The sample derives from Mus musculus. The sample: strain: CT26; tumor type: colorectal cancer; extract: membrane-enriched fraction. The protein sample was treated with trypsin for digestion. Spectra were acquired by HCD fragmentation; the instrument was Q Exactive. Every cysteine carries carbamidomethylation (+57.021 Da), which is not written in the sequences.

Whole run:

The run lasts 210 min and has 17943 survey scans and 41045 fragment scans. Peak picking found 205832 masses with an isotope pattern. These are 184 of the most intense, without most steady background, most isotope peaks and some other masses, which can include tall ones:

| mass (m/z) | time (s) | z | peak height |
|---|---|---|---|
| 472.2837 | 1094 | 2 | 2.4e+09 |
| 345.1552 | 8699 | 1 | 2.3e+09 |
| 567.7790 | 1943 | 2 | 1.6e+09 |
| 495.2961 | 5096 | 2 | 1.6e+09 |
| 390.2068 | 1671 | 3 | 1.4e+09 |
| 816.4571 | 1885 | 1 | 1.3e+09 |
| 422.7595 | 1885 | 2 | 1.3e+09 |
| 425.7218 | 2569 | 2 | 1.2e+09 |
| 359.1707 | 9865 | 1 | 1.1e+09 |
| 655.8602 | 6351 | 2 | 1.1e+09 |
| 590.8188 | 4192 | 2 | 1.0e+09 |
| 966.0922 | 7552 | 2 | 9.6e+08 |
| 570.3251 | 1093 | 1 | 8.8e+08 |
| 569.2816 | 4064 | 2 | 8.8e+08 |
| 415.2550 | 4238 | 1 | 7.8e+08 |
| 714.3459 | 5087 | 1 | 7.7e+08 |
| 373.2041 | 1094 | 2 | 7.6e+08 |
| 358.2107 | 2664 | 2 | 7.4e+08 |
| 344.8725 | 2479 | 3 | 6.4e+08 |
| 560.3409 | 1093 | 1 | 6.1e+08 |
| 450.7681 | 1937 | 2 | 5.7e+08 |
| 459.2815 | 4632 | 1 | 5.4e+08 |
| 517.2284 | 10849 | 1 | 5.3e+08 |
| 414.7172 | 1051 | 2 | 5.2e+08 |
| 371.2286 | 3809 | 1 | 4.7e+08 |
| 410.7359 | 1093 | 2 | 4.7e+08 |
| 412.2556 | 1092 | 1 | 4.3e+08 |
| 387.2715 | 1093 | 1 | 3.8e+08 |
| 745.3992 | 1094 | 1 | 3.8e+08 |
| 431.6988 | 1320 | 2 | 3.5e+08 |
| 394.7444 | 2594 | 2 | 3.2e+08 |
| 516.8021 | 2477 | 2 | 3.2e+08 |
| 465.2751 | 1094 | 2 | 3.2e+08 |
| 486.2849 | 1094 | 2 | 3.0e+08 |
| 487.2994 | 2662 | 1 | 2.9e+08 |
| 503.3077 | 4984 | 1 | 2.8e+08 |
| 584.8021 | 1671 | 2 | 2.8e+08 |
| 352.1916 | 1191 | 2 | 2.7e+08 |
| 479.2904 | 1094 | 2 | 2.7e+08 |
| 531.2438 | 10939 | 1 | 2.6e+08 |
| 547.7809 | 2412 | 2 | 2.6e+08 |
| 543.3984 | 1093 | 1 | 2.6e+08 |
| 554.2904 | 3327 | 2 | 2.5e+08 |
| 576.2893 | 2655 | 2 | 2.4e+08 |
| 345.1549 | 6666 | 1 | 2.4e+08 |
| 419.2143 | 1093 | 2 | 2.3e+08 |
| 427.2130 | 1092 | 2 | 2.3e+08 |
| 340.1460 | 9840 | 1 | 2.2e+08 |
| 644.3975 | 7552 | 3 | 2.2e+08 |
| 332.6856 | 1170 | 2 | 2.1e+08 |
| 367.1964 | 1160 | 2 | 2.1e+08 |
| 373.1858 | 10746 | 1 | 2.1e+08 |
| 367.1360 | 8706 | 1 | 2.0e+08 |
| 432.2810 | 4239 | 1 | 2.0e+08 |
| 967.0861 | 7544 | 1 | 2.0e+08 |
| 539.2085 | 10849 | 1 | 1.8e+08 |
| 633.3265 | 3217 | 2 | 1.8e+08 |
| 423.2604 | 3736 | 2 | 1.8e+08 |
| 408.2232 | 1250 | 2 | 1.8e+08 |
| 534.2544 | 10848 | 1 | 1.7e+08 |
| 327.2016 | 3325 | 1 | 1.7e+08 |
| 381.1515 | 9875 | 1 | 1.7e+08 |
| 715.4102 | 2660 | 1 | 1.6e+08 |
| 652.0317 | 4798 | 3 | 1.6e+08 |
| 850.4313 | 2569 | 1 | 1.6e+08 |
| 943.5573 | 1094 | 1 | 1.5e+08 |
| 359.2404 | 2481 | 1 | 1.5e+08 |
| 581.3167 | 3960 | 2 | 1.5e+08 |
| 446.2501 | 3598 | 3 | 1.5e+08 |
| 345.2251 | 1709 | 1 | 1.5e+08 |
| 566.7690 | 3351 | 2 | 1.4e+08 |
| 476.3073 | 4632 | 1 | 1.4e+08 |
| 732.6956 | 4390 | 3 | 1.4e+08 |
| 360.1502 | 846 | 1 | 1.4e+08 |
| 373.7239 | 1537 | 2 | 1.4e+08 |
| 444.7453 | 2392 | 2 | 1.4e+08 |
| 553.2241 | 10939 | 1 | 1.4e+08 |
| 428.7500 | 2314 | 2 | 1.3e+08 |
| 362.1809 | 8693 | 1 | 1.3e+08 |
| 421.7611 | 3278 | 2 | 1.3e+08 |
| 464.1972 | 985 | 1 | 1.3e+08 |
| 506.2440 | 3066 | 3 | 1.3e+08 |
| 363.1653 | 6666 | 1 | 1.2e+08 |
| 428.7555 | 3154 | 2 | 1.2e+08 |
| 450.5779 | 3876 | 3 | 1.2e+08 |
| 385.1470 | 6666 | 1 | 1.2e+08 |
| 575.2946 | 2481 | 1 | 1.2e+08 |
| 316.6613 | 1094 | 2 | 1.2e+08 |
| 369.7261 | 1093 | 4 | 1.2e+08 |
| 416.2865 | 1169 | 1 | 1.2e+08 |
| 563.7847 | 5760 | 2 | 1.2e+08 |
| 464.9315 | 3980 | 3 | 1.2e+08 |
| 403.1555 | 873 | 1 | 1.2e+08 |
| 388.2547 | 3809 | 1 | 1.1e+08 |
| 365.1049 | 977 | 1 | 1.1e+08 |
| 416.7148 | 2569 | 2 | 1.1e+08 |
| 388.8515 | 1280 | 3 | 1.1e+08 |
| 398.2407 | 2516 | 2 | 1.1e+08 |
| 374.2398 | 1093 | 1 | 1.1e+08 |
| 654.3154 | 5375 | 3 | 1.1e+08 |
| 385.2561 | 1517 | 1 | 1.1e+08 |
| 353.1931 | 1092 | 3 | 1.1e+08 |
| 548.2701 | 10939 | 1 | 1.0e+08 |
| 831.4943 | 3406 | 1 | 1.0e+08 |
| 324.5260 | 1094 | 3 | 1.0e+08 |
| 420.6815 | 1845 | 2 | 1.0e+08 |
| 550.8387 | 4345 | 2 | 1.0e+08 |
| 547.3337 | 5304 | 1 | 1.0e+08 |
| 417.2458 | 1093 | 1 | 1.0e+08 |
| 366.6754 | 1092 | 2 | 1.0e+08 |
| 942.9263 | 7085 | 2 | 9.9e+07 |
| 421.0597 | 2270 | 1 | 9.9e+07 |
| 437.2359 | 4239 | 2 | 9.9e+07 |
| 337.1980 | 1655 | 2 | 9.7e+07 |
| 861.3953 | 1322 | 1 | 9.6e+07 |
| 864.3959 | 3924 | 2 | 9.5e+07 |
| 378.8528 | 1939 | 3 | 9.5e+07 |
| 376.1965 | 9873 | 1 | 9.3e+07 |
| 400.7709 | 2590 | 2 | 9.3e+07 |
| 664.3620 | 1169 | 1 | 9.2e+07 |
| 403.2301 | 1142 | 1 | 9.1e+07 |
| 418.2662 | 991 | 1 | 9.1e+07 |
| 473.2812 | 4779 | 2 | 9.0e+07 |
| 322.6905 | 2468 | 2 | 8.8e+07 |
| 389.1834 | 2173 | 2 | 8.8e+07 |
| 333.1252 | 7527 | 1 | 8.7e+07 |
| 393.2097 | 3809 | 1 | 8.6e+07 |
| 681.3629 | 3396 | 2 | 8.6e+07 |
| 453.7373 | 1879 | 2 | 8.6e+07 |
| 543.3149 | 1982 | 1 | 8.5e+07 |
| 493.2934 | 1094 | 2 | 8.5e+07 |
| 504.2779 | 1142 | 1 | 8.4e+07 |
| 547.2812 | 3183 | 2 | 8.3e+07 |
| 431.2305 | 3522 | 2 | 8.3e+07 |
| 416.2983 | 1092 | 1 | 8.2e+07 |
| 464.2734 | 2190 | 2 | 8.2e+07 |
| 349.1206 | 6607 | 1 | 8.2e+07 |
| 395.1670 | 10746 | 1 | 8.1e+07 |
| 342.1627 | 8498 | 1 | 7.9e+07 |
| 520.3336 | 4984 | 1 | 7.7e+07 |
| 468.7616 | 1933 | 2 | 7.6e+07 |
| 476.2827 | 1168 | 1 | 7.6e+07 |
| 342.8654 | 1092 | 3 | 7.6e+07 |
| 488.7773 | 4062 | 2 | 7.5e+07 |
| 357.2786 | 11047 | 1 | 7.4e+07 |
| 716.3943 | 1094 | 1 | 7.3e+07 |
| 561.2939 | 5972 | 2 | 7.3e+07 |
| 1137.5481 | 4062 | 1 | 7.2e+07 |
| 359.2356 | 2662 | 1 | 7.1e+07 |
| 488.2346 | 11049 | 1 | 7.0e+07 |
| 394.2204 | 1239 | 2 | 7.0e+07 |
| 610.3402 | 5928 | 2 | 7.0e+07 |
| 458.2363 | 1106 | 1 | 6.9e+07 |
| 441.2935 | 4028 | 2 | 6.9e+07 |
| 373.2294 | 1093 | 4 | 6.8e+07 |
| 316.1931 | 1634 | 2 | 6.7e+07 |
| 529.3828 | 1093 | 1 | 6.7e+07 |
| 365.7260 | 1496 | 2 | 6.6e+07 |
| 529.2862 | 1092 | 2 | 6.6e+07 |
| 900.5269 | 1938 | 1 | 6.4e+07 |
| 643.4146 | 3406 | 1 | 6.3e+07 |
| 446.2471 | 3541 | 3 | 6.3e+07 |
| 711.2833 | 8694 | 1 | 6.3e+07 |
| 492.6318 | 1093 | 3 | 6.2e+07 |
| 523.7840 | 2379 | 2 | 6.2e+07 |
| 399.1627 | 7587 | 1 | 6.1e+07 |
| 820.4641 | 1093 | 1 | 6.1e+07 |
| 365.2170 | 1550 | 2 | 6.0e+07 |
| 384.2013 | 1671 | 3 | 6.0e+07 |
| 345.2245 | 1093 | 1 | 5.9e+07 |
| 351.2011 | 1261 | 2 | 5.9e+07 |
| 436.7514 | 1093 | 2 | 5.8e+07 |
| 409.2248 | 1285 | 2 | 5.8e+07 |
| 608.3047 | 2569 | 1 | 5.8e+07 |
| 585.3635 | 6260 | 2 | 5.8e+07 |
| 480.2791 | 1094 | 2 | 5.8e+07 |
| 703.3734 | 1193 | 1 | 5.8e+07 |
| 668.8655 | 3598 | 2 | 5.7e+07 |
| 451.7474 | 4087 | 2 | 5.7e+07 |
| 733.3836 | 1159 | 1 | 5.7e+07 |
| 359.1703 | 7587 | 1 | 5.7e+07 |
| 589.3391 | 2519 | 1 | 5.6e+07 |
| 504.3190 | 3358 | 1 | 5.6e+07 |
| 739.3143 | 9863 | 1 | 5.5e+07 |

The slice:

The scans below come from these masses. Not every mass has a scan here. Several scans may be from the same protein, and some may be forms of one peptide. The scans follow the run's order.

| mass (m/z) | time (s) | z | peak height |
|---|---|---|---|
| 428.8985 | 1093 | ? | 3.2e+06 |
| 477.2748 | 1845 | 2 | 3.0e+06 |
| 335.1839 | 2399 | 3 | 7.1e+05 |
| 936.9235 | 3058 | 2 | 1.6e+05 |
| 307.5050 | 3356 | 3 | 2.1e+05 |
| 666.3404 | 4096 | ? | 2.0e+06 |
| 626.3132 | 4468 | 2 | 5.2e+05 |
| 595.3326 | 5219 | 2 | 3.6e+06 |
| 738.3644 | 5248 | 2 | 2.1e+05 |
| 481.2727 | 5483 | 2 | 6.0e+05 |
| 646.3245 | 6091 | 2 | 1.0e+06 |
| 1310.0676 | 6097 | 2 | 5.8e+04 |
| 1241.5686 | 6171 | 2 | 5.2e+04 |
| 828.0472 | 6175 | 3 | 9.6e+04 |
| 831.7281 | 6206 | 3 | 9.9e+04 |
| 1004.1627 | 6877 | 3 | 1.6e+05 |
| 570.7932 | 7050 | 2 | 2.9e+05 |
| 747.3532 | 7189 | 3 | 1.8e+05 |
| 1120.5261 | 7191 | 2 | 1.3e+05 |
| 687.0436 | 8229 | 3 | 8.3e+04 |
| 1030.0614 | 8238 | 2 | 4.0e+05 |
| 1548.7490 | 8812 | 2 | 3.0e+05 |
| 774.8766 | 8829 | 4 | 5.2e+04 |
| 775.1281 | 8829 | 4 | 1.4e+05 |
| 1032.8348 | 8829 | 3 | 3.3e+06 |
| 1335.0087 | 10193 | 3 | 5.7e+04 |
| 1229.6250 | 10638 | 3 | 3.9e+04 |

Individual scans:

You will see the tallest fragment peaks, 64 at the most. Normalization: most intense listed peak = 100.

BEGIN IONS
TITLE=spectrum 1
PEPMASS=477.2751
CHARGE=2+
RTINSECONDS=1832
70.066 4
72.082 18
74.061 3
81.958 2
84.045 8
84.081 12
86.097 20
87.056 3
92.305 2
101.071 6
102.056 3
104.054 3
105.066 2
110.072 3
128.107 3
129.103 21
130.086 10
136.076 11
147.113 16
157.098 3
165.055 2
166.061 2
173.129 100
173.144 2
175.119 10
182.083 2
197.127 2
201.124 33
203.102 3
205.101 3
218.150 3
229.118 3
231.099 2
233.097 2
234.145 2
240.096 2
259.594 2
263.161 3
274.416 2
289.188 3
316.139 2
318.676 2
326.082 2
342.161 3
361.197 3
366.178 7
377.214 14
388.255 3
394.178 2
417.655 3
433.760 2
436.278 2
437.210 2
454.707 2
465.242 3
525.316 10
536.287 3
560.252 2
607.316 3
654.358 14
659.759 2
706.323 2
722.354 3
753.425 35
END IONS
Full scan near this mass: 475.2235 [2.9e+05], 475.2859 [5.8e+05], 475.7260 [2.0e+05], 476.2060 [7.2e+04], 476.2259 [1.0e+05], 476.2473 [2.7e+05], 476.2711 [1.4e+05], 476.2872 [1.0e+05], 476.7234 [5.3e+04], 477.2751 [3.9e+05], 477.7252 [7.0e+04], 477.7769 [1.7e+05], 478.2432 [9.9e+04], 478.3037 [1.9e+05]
Candidate sequences:
1. SIVEHVAAK (99%)
Source protein: Phosphoserine phosphatase (Psph, Q99LS3)
Interpreted peaks: 173.13 (a2); 753.43 (y7); 201.12 (b2); 129.10 (y1-H2O); 86.10 (imm(L/I)); 72.08 (imm(V)); 147.11 (y1); 377.21 (y7++); 654.36 (y6); 84.08 (imm(K-NH3)); 525.32 (y5); 130.09 (y1-NH3); 84.05 (imm(E-H2O)); 366.18 (internal VEH); 110.07 (imm(H)); 102.06 (imm(E)); 388.26 (y4); 289.19 (y3); 229.12 (internal VE); 263.16 (y5++); 218.15 (y2); 433.76 (y8++); 318.68 (y6-H2O++)

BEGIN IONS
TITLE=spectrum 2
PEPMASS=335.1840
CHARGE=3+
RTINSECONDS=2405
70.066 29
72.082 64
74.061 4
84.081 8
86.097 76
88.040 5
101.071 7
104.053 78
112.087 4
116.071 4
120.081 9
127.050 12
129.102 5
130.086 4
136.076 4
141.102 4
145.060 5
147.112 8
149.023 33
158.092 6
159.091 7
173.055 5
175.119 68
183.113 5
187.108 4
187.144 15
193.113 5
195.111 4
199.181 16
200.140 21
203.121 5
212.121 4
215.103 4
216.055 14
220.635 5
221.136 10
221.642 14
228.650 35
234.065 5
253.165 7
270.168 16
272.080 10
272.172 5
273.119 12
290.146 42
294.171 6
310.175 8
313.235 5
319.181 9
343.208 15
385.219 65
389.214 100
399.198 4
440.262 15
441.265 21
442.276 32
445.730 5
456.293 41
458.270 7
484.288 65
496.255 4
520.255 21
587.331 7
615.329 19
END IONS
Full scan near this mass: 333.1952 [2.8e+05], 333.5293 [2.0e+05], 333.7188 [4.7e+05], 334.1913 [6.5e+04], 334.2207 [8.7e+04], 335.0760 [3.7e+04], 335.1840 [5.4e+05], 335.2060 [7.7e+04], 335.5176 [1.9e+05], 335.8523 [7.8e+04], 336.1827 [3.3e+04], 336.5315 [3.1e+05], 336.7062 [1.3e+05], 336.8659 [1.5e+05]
Candidate sequences:
1. LRDVMVDR (99%)
Source protein: Tyrosine-protein kinase receptor UFO (Axl, Q00993)
Interpreted peaks: 389.21 (y3); 104.05 (imm(M)); 86.10 (imm(L/I)); 175.12 (y1); 385.22 (b3); 484.29 (b4); 72.08 (imm(V)); 290.15 (y2); 456.29 (a4); 520.26 (y4); 615.33 (b5); 273.12 (y2-NH3); 253.17 (b2-NH3); 587.33 (a5); 158.09 (y1-NH3); 193.11 (b3++); 445.73 (y7++); 88.04 (imm(D)); 112.09 (imm(R-NH3)); 215.10 (internal DV); 187.11 (internal DV-CO); 195.11 (y3++)

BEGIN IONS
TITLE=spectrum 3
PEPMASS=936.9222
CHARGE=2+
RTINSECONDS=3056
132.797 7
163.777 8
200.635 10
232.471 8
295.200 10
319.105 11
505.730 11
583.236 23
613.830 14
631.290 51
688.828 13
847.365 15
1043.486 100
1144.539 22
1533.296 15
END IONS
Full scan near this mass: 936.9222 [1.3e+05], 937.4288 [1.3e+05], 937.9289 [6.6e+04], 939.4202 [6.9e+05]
Candidate sequences:
1. EVENEQTPVSEPEEEK (90%)
Source protein: Band 4.1-like protein 2 (Epb41l2, O70318)
Interpreted peaks: 1043.49 (y9); 631.29 (y5); 583.24 (b5-H2O); 1144.54 (y10); 847.37 (y7)

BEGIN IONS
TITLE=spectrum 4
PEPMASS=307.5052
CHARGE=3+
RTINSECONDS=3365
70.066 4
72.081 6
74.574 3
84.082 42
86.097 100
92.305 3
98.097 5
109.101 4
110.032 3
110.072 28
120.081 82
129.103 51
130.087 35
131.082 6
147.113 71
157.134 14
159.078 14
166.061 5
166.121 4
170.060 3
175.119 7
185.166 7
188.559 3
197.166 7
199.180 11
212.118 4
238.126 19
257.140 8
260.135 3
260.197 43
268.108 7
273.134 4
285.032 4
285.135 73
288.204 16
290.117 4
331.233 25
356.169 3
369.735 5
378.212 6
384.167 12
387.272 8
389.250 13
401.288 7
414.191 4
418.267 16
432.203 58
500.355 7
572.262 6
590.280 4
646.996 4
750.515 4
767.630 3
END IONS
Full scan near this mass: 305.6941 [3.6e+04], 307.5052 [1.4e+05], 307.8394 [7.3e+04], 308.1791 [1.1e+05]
Candidate sequences:
1. FHFASALK (99%)
Source protein: Endoplasmic reticulum transmembrane helix translocase (Atp13a1, Q9EPE9)
Interpreted peaks: 86.10 (imm(L/I)); 120.08 (imm(F)); 285.14 (b2); 147.11 (y1); 432.20 (b3); 129.10 (y1-H2O); 260.20 (y2); 84.08 (imm(K-NH3)); 130.09 (y1-NH3); 110.07 (imm(H)); 331.23 (y3); 418.27 (y4); 159.08 (internal AS); 257.14 (a2); 378.21 (y7-H2O++); 572.26 (b5-H2O); 131.08 (internal AS-CO); 414.19 (b3-H2O); 166.12 (y3++)

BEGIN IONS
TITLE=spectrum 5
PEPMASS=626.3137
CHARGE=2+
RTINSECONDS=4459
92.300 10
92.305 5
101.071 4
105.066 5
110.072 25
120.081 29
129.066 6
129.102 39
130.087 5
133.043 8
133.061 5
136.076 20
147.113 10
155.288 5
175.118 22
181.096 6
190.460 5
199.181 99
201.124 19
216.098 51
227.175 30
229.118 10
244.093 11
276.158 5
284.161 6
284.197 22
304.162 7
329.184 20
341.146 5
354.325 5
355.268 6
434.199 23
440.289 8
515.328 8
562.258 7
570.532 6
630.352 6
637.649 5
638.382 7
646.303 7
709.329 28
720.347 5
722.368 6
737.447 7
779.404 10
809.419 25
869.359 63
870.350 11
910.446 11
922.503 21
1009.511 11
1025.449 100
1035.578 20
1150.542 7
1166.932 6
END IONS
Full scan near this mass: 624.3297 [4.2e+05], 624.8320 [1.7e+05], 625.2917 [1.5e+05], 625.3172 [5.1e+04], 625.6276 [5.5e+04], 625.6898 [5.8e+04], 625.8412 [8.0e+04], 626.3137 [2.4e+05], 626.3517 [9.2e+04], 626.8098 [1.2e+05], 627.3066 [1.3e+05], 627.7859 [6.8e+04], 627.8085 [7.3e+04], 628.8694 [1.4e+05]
Candidate sequences:
1. LIGVCFQGSDR (99%)
Source protein: Tyrosine-protein kinase receptor UFO (Axl, Q00993)
Interpreted peaks: 1025.45 (y9); 199.18 (a2); 869.36 (y7); 227.18 (b2); 120.08 (imm(F)); 709.33 (y6); 434.20 (y4); 284.20 (b3); 175.12 (y1); 133.04 (imm(C(cam))); 562.26 (y5); 101.07 (imm(Q))

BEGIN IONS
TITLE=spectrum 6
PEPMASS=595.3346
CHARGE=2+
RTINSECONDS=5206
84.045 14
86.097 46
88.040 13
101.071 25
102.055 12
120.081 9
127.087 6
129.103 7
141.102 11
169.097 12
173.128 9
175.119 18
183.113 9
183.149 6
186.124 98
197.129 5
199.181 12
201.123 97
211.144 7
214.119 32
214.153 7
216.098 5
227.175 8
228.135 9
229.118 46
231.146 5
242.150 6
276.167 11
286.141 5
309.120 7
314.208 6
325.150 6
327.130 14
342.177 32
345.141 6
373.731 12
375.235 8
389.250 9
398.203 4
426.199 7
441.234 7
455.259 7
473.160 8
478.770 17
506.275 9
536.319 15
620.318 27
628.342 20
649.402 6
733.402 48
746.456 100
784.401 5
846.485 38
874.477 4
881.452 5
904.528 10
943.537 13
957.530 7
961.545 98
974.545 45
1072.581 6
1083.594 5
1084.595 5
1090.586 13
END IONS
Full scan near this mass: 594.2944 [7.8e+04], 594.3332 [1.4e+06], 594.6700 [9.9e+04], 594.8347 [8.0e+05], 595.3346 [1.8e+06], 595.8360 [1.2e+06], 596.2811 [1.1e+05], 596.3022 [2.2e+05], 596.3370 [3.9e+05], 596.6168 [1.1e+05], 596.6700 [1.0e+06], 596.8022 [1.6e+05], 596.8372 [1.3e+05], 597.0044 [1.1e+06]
Candidate sequences:
1. VEGGTPLFTLR (99%)
Source protein: Dihydrolipoyllysine-residue succinyltransferase component of 2-oxoglutarate dehydrogenase complex, mitochondrial (Dlst, Q9D2G2)
Interpreted peaks: 746.46 (y6); 961.55 (y9); 201.12 (a2); 229.12 (b2); 86.10 (imm(L/I)); 175.12 (y1); 536.32 (y4); 84.05 (imm(E-H2O)); 1090.59 (y10); 943.54 (y9-H2O); 102.06 (imm(E)); 373.73 (y6++); 904.53 (y8); 120.08 (imm(F)); 389.25 (y3); 426.20 (b5-H2O); 211.14 (internal PL); 649.40 (y5); 1072.58 (y10-H2O); 325.15 (b4-H2O); 183.15 (internal PL-CO); 345.14 (internal EGGT); 216.10 (internal GGT); 286.14 (b3)

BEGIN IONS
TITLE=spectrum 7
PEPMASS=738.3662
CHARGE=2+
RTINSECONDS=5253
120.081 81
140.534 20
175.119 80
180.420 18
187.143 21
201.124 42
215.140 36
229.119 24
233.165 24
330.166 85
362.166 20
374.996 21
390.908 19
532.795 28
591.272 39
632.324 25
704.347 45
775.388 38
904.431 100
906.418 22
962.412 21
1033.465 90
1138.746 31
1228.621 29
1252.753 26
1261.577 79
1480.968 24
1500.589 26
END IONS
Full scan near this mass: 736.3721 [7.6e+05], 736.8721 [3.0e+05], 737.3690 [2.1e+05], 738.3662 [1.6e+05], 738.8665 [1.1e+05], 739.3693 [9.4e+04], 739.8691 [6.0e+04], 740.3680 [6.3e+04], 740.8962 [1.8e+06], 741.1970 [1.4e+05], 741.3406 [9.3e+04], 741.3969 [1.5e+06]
Candidate sequences:
1. LTDLEEALQQCR (99%)
Source protein: Keratin, type II cytoskeletal 2 epidermal (Krt2, Q3TTY5) (or a close relative), a common contaminant
Interpreted peaks: 904.43 (y7); 1033.47 (y8); 330.17 (b3); 175.12 (y1); 1261.58 (y10); 704.35 (y5); 201.12 (internal DL-CO); 591.27 (y4); 775.39 (y6); 215.14 (b2); 229.12 (internal DL); 187.14 (a2)

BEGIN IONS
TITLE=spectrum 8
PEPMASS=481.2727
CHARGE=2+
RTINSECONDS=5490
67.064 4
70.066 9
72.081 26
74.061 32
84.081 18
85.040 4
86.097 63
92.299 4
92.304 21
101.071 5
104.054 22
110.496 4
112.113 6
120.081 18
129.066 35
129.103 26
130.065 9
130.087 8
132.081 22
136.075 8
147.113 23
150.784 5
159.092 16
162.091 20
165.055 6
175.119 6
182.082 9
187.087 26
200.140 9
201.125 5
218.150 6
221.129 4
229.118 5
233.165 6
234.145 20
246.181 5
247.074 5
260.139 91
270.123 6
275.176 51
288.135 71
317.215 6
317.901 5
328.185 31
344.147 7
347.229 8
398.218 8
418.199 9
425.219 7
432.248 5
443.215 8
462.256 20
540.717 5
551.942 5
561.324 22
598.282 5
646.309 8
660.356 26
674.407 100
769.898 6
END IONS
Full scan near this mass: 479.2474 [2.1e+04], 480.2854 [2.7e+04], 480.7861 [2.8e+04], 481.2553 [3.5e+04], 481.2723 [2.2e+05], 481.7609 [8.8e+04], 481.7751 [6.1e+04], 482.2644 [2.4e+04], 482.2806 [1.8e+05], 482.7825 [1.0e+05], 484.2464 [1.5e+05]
Candidate sequences:
1. TWLVDLSK (99%)
Source protein: Lymphocyte antigen 75 (Ly75, Q60767)
Interpreted peaks: 674.41 (y6); 260.14 (a2); 288.14 (b2); 86.10 (imm(L/I)); 74.06 (a1); 328.19 (internal LVD); 129.10 (y1-H2O); 72.08 (imm(V)); 147.11 (y1); 561.32 (y5); 234.15 (y2); 462.26 (y4); 84.08 (imm(K-NH3)); 159.09 (imm(W)); 347.23 (y3); 130.09 (y1-NH3); 270.12 (b2-H2O); 201.13 (internal LS); 229.12 (internal DL)

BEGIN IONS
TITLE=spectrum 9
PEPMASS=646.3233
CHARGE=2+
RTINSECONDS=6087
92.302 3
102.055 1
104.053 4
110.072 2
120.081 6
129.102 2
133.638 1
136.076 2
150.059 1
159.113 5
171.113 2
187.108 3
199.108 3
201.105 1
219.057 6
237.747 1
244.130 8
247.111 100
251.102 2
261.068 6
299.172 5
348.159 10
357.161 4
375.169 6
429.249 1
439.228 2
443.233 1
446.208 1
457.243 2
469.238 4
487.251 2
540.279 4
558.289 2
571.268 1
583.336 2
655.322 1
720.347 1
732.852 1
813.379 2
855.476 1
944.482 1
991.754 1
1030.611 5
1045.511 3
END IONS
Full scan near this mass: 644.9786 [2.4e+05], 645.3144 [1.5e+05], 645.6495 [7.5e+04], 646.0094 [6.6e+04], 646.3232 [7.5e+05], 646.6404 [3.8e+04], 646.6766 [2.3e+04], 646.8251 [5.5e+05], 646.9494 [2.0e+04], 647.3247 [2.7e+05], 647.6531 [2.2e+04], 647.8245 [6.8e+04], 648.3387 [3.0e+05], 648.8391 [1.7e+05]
Candidate sequences:
1. VM(+15.99)TASGSSSPVPR (60%)
Source protein: Synaptopodin (Synpo, Q8CC35), if the peptide is right
Interpreted peaks: 247.11 (b2); 348.16 (b3); 104.05 (imm(M)); 1045.51 (y11); 944.48 (y10)

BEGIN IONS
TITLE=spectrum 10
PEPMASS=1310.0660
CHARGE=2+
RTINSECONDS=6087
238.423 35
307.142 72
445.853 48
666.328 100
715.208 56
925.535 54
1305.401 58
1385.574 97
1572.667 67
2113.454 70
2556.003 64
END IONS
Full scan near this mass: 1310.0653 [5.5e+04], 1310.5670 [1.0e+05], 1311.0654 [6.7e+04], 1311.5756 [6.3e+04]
Candidate sequences:
1. MDTESGLWQSVSCESQQPYVCK (60%)
Source protein: Lymphocyte antigen 75 (Ly75, Q60767), if the peptide is right
Interpreted peaks: 666.33 (y5); 1385.57 (y11); 307.14 (y2)

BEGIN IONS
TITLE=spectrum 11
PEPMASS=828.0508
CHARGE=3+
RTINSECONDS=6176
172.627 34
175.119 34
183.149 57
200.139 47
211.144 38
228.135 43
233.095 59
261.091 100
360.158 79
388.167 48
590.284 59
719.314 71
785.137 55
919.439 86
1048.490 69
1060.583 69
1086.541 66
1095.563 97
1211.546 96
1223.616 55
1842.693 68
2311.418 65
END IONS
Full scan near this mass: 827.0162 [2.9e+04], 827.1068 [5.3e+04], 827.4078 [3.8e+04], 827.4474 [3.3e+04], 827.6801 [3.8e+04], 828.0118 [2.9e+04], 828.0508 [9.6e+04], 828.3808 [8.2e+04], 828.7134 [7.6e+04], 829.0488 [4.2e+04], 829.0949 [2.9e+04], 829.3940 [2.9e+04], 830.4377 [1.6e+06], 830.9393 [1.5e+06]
Candidate sequences:
1. NLCWGSQSQPLYETVEDNDVK (90%)
Source protein: Large ribosomal subunit protein mL65 (Mrps30, Q9D0G0)
Interpreted peaks: 1211.55 (y10); 919.44 (y8); 360.16 (y6++); 719.31 (y6); 1048.49 (y9); 590.28 (y5); 183.15 (internal PL-CO); 388.17 (b3); 200.14 (a2); 228.14 (b2); 211.14 (internal PL)

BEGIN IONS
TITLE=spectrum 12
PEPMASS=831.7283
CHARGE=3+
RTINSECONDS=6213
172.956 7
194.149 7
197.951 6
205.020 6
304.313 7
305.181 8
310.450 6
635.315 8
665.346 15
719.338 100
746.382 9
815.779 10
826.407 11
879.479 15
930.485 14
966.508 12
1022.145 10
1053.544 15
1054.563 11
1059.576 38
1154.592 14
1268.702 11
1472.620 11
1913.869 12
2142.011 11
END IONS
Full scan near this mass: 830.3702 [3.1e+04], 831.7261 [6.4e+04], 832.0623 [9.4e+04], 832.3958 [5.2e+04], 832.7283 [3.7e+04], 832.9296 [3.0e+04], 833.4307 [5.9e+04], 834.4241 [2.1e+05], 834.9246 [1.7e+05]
Candidate sequences:
1. MSGDFSDNVSVSITSSTISSSVASK (90%)
Source protein: Keratin, type II cytoskeletal 2 epidermal (Krt2, Q3TTY5) (or a close relative), a common contaminant
Interpreted peaks: 1053.54 (y11); 665.35 (y7); 879.48 (y9); 1154.59 (y12); 966.51 (y10); 305.18 (y3)

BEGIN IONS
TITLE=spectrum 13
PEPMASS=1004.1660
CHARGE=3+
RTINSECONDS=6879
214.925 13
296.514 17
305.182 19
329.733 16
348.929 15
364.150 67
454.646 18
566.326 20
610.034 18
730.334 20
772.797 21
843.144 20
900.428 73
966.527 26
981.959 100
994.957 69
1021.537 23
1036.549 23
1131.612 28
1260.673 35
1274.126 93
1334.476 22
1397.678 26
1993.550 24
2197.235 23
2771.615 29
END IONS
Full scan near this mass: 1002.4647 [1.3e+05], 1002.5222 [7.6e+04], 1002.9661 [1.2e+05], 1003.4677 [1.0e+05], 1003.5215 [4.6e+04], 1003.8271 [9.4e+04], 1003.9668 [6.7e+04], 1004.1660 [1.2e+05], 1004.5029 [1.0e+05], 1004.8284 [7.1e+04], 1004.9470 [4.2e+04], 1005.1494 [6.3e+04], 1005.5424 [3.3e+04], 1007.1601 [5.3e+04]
Candidate sequences:
1. EAYVSCQNQGADLLSIHSAAELAYITGK with an M+1 precursor (60%)
Source protein: Lymphocyte antigen 75 (Ly75, Q60767), if the peptide is right
Interpreted peaks: 1274.13 (y24++); 364.15 (b3); 1260.67 (y12); 305.18 (y3)

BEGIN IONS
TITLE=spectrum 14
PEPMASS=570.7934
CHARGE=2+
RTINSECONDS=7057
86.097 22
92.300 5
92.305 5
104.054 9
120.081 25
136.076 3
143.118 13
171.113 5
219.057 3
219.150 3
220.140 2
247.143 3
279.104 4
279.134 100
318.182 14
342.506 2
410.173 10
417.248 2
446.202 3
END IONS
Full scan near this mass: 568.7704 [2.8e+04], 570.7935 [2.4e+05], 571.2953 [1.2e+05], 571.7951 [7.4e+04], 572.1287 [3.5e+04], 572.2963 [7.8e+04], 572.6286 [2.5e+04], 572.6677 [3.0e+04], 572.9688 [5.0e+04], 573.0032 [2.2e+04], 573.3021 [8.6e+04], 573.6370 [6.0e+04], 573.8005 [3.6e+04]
Candidate sequences:
1. GIFVQSVMPY (99%)
Source protein: Very-long-chain 3-oxoacyl-CoA reductase (Hsd17b12, O70503)
Interpreted peaks: 279.13 (y2); 120.08 (imm(F)); 86.10 (imm(L/I)); 318.18 (b3); 143.12 (a2); 410.17 (y3); 104.05 (imm(M)); 171.11 (b2); 219.15 (internal FV-CO); 247.14 (internal FV); 136.08 (imm(Y)); 417.25 (b4)

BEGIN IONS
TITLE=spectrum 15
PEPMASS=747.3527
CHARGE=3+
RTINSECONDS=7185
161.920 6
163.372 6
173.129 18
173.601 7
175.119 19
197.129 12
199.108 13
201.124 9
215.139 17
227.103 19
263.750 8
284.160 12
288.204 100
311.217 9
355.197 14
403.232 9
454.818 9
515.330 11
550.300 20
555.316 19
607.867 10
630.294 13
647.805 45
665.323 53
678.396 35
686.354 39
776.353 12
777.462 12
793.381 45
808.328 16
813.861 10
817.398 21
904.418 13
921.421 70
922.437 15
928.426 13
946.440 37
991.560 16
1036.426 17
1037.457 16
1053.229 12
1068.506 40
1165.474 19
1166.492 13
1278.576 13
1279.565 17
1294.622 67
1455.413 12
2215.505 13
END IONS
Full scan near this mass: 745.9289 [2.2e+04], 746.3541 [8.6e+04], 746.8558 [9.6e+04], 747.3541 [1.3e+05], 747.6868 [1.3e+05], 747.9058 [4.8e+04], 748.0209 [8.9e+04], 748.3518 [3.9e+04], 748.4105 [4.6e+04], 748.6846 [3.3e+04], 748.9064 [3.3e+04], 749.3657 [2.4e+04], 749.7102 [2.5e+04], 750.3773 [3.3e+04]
Candidate sequences:
1. TPVSAVMMEPEFQQDFDIR (99%)
Source protein: Lymphocyte antigen 75 (Ly75, Q60767)
Interpreted peaks: 288.20 (y2); 1294.62 (y10); 665.32 (y5); 647.81 (y10++); 793.38 (y6); 1068.51 (y8); 686.35 (b7); 946.44 (b9); 817.40 (b8); 550.30 (y4); 227.10 (internal EP); 175.12 (y1); 555.32 (b6); 355.20 (internal PVSA); 199.11 (b2); 904.42 (y7-NH3); 630.29 (internal PEFQQ); 928.43 (y15++); 197.13 (internal PV); 284.16 (internal PVS); 776.35 (y6-NH3); 403.23 (y3)

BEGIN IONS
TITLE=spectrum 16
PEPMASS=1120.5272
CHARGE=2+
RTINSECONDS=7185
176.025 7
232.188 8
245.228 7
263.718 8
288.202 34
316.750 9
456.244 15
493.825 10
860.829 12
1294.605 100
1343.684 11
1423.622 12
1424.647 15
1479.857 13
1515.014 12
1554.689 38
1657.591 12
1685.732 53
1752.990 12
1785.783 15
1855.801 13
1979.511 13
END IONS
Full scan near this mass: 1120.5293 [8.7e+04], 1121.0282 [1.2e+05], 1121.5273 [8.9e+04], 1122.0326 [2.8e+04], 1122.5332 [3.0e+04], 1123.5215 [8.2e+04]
Candidate sequences:
1. TPVSAVMMEPEFQQDFDIR (90%)
Source protein: Lymphocyte antigen 75 (Ly75, Q60767)
Interpreted peaks: 1294.61 (y10); 1685.73 (y13); 1554.69 (y12); 288.20 (y2); 456.24 (b5)

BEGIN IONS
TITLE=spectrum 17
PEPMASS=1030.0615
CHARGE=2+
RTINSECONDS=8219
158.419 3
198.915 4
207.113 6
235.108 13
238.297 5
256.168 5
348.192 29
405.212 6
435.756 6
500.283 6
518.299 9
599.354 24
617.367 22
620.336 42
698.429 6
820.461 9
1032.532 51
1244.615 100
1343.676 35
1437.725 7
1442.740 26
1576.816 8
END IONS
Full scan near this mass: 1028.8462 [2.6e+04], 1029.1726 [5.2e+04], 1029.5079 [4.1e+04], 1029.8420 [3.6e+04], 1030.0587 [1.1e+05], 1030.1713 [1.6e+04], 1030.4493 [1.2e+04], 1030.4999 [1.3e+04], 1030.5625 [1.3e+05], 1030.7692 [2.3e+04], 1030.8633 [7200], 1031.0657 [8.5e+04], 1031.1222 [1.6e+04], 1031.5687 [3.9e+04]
Candidate sequences:
1. SFLIGVVVPDPDSLPSFAAK (90%)
Source protein: Long-chain-fatty-acid--CoA ligase 5 (Acsl5, Q8JZR0)
Interpreted peaks: 1244.62 (y12); 1032.53 (y10); 620.34 (y6); 1343.68 (y13); 348.19 (b3); 1442.74 (y14); 599.35 (b6-H2O); 617.37 (b6); 235.11 (b2); 820.46 (y8); 518.30 (b5); 698.43 (b7-H2O); 500.28 (b5-H2O); 207.11 (a2); 256.17 (internal GVV)

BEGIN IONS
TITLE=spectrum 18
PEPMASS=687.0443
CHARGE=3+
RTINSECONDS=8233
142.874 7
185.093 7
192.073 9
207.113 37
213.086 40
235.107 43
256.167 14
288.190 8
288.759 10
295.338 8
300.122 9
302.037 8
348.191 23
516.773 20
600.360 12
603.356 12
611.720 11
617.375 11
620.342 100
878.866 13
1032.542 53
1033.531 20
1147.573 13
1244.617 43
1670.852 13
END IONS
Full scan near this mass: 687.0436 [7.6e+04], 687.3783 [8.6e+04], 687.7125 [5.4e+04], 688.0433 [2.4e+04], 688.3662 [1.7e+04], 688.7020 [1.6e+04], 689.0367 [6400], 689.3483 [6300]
Same neutral mass as scan 17, in a different charge state and at about the same time. The peaks in common include that scan's b2, b3, b6, y6, y10 and y12.
Candidate sequences:
1. SFLIGVVVPDPDSLPSFAAK (90%)
Source protein: Long-chain-fatty-acid--CoA ligase 5 (Acsl5, Q8JZR0)
Interpreted peaks: 620.34 (y6); 1032.54 (y10); 235.11 (b2); 1244.62 (y12); 213.09 (internal PD); 207.11 (a2); 348.19 (b3); 516.77 (y10++); 256.17 (internal GVV); 1147.57 (y11); 617.38 (b6); 300.12 (internal PDS); 185.09 (internal PS)

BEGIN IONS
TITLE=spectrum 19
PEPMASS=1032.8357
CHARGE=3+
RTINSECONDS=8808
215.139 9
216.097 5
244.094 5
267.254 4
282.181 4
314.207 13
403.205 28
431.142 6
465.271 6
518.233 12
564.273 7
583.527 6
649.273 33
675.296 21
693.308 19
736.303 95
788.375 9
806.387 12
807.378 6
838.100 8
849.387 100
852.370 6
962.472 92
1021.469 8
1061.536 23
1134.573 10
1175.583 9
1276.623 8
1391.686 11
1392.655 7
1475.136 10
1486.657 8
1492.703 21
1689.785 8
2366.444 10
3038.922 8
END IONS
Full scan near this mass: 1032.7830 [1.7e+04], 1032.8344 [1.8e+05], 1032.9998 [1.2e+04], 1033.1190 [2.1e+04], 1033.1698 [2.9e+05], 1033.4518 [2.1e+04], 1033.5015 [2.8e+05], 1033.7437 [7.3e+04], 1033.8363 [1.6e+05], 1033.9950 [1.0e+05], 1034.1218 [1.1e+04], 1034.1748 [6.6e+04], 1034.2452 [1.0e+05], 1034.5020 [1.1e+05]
Candidate sequences:
1. TLYDAELSQLQQDVTDTNVILSMDNNR (99%)
Source protein: Keratin, type II cytoskeletal 2 epidermal (Krt2, Q3TTY5) (or a close relative), a common contaminant
Interpreted peaks: 849.39 (y7); 736.30 (y6); 962.47 (y8); 649.27 (y5); 403.21 (y3); 1061.54 (y9); 675.30 (b6-H2O); 1492.70 (y13); 693.31 (b6); 314.21 (internal ILS); 518.23 (y4); 806.39 (b7); 1134.57 (b10); 215.14 (b2); 1175.58 (y10); 788.38 (b7-H2O); 1021.47 (b9); 1276.62 (y11); 1689.79 (y15-NH3); 564.27 (b5); 216.10 (internal SQ); 244.09 (internal QD)

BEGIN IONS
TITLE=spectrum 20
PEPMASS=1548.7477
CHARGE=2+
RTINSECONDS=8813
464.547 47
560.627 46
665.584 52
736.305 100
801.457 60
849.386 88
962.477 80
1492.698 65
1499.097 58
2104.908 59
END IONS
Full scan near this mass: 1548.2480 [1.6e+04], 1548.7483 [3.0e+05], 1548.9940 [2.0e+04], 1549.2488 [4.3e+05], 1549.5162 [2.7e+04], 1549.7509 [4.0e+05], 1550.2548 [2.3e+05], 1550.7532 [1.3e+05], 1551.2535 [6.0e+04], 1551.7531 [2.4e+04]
Same neutral mass as scan 19, at another charge and at about the same time. Recurring here: that scan's y6, y7, y8 and y13.
Candidate sequences:
1. TLYDAELSQLQQDVTDTNVILSMDNNR (60%)
Source protein: Keratin, type II cytoskeletal 2 epidermal (Krt2, Q3TTY5) (or a close relative), a common contaminant, if the peptide is right
Interpreted peaks: 736.31 (y6); 849.39 (y7); 962.48 (y8); 1492.70 (y13)

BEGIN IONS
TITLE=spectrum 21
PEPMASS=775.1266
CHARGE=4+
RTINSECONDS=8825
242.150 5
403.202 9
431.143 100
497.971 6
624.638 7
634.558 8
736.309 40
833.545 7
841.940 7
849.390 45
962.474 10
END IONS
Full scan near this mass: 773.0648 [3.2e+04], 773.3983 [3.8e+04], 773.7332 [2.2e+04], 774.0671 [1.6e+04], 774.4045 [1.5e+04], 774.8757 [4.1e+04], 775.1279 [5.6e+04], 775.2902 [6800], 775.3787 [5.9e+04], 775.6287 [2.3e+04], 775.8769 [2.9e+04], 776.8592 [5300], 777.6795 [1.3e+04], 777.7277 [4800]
Candidate sequences:
1. TLYDAELSQLQQDVTDTNVILSMDNNR with an M+1 precursor (55%)
Source protein: Keratin, type II cytoskeletal 2 epidermal (Krt2, Q3TTY5) (or a close relative), a common contaminant, if the peptide is right
Interpreted peaks: 849.39 (y7); 736.31 (y6); 962.47 (y8); 403.20 (y3); 242.15 (internal QL)

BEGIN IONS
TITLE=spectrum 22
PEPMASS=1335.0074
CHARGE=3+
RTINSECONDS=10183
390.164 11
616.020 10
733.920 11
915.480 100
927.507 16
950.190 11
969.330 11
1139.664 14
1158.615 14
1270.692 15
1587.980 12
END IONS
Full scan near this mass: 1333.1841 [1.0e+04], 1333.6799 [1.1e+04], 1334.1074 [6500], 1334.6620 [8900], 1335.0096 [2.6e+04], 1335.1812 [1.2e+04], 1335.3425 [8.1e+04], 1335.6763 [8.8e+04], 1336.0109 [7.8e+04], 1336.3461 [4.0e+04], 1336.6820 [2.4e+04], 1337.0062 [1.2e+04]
Candidate sequences:
1. TGLSGLEIGVLVNNVGMSYEYPEYFLEIPDLDNTIK (60%)
Source protein: Very-long-chain 3-oxoacyl-CoA reductase (Hsd17b12, O70503), if the peptide is right
Interpreted peaks: 915.48 (y8); 927.51 (b10); 1270.69 (y11); 1139.66 (b12); 390.16 (internal EYP)

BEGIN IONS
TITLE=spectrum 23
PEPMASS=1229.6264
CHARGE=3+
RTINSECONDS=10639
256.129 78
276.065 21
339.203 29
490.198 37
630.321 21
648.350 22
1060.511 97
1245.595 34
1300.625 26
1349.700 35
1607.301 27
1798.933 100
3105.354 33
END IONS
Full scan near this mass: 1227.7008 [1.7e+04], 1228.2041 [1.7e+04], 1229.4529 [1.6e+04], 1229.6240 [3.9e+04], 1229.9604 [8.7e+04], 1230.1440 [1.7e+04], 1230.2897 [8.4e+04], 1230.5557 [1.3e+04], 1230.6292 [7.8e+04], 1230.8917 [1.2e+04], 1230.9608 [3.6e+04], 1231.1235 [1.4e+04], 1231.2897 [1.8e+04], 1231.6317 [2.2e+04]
Candidate sequences:
1. DCLTPVMAVSMLTLQEVPIVIMANPDLEGSLDSK (60%)
Source protein: Probable leucine--tRNA ligase, mitochondrial (Lars2, Q8VDC0), if the peptide is right
Interpreted peaks: 1798.93 (y17); 1060.51 (y10); 490.20 (b4); 1245.60 (y12); 1300.63 (b12-H2O); 276.07 (b2)

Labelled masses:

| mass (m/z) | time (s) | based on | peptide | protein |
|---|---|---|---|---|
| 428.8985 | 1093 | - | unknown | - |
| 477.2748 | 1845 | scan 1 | SIVEHVAAK | Psph |
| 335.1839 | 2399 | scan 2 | LRDVMVDR | Axl |
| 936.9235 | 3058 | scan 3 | EVENEQTPVSEPEEEK | Epb41l2 |
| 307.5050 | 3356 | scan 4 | FHFASALK | Atp13a1 |
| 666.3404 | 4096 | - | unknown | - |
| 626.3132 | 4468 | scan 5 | LIGVCFQGSDR | Axl |
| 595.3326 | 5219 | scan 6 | VEGGTPLFTLR | Dlst |
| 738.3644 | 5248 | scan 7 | LTDLEEALQQCR | Krt2 (or a close relative), a contaminant |
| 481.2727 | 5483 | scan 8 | TWLVDLSK | Ly75 |
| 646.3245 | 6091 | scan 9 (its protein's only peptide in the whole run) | VM(+15.99)TASGSSSPVPR (uncertain) | Synpo, if the peptide is right (rests on one peptide) |
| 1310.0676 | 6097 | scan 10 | MDTESGLWQSVSCESQQPYVCK (uncertain) | Ly75, if the peptide is right |
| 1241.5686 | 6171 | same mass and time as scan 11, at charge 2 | NLCWGSQSQPLYETVEDNDVK | Mrps30 |
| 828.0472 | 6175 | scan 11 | NLCWGSQSQPLYETVEDNDVK | Mrps30 |
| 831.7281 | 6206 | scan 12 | MSGDFSDNVSVSITSSTISSSVASK | Krt2 (or a close relative), a contaminant |
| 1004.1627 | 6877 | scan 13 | EAYVSCQNQGADLLSIHSAAELAYITGK with an M+1 precursor (uncertain) | Ly75, if the peptide is right |
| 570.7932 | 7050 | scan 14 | GIFVQSVMPY | Hsd17b12 |
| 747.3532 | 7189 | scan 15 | TPVSAVMMEPEFQQDFDIR | Ly75 |
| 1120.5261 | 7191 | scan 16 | TPVSAVMMEPEFQQDFDIR | Ly75 |
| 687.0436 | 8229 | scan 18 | SFLIGVVVPDPDSLPSFAAK | Acsl5 |
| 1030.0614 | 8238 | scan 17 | SFLIGVVVPDPDSLPSFAAK | Acsl5 |
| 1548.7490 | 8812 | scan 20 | TLYDAELSQLQQDVTDTNVILSMDNNR (uncertain) | Krt2 (or a close relative), a contaminant, if the peptide is right |
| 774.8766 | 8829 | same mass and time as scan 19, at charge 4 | TLYDAELSQLQQDVTDTNVILSMDNNR | Krt2 (or a close relative), a contaminant |
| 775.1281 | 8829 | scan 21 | TLYDAELSQLQQDVTDTNVILSMDNNR with an M+1 precursor (uncertain) | Krt2 (or a close relative), a contaminant, if the peptide is right |
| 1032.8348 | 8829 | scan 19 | TLYDAELSQLQQDVTDTNVILSMDNNR | Krt2 (or a close relative), a contaminant |
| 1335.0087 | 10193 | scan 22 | TGLSGLEIGVLVNNVGMSYEYPEYFLEIPDLDNTIK (uncertain) | Hsd17b12, if the peptide is right |
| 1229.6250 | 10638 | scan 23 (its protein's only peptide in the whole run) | DCLTPVMAVSMLTLQEVPIVIMANPDLEGSLDSK (uncertain) | Lars2, if the peptide is right (rests on one peptide) |

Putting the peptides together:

- Scans 2 and 5: 2 peptides of Tyrosine-protein kinase receptor UFO (Axl, Q00993). These scans cover residues 520-527 and 594-604 of its 888 residues.
- Scans 7, 12 and 19: 3 peptides of Keratin, type II cytoskeletal 2 epidermal (Krt2, Q3TTY5), a common contaminant. These scans cover residues 336-362, 463-474 and 512-536 of its 707 residues. Scans 20 and 21 may belong here too.
- Scans 8, 15 and 16: 2 peptides of Lymphocyte antigen 75 (Ly75, Q60767). These scans cover residues 732-750 and 912-919 of its 1723 residues. Scans 10 and 13 may belong here too.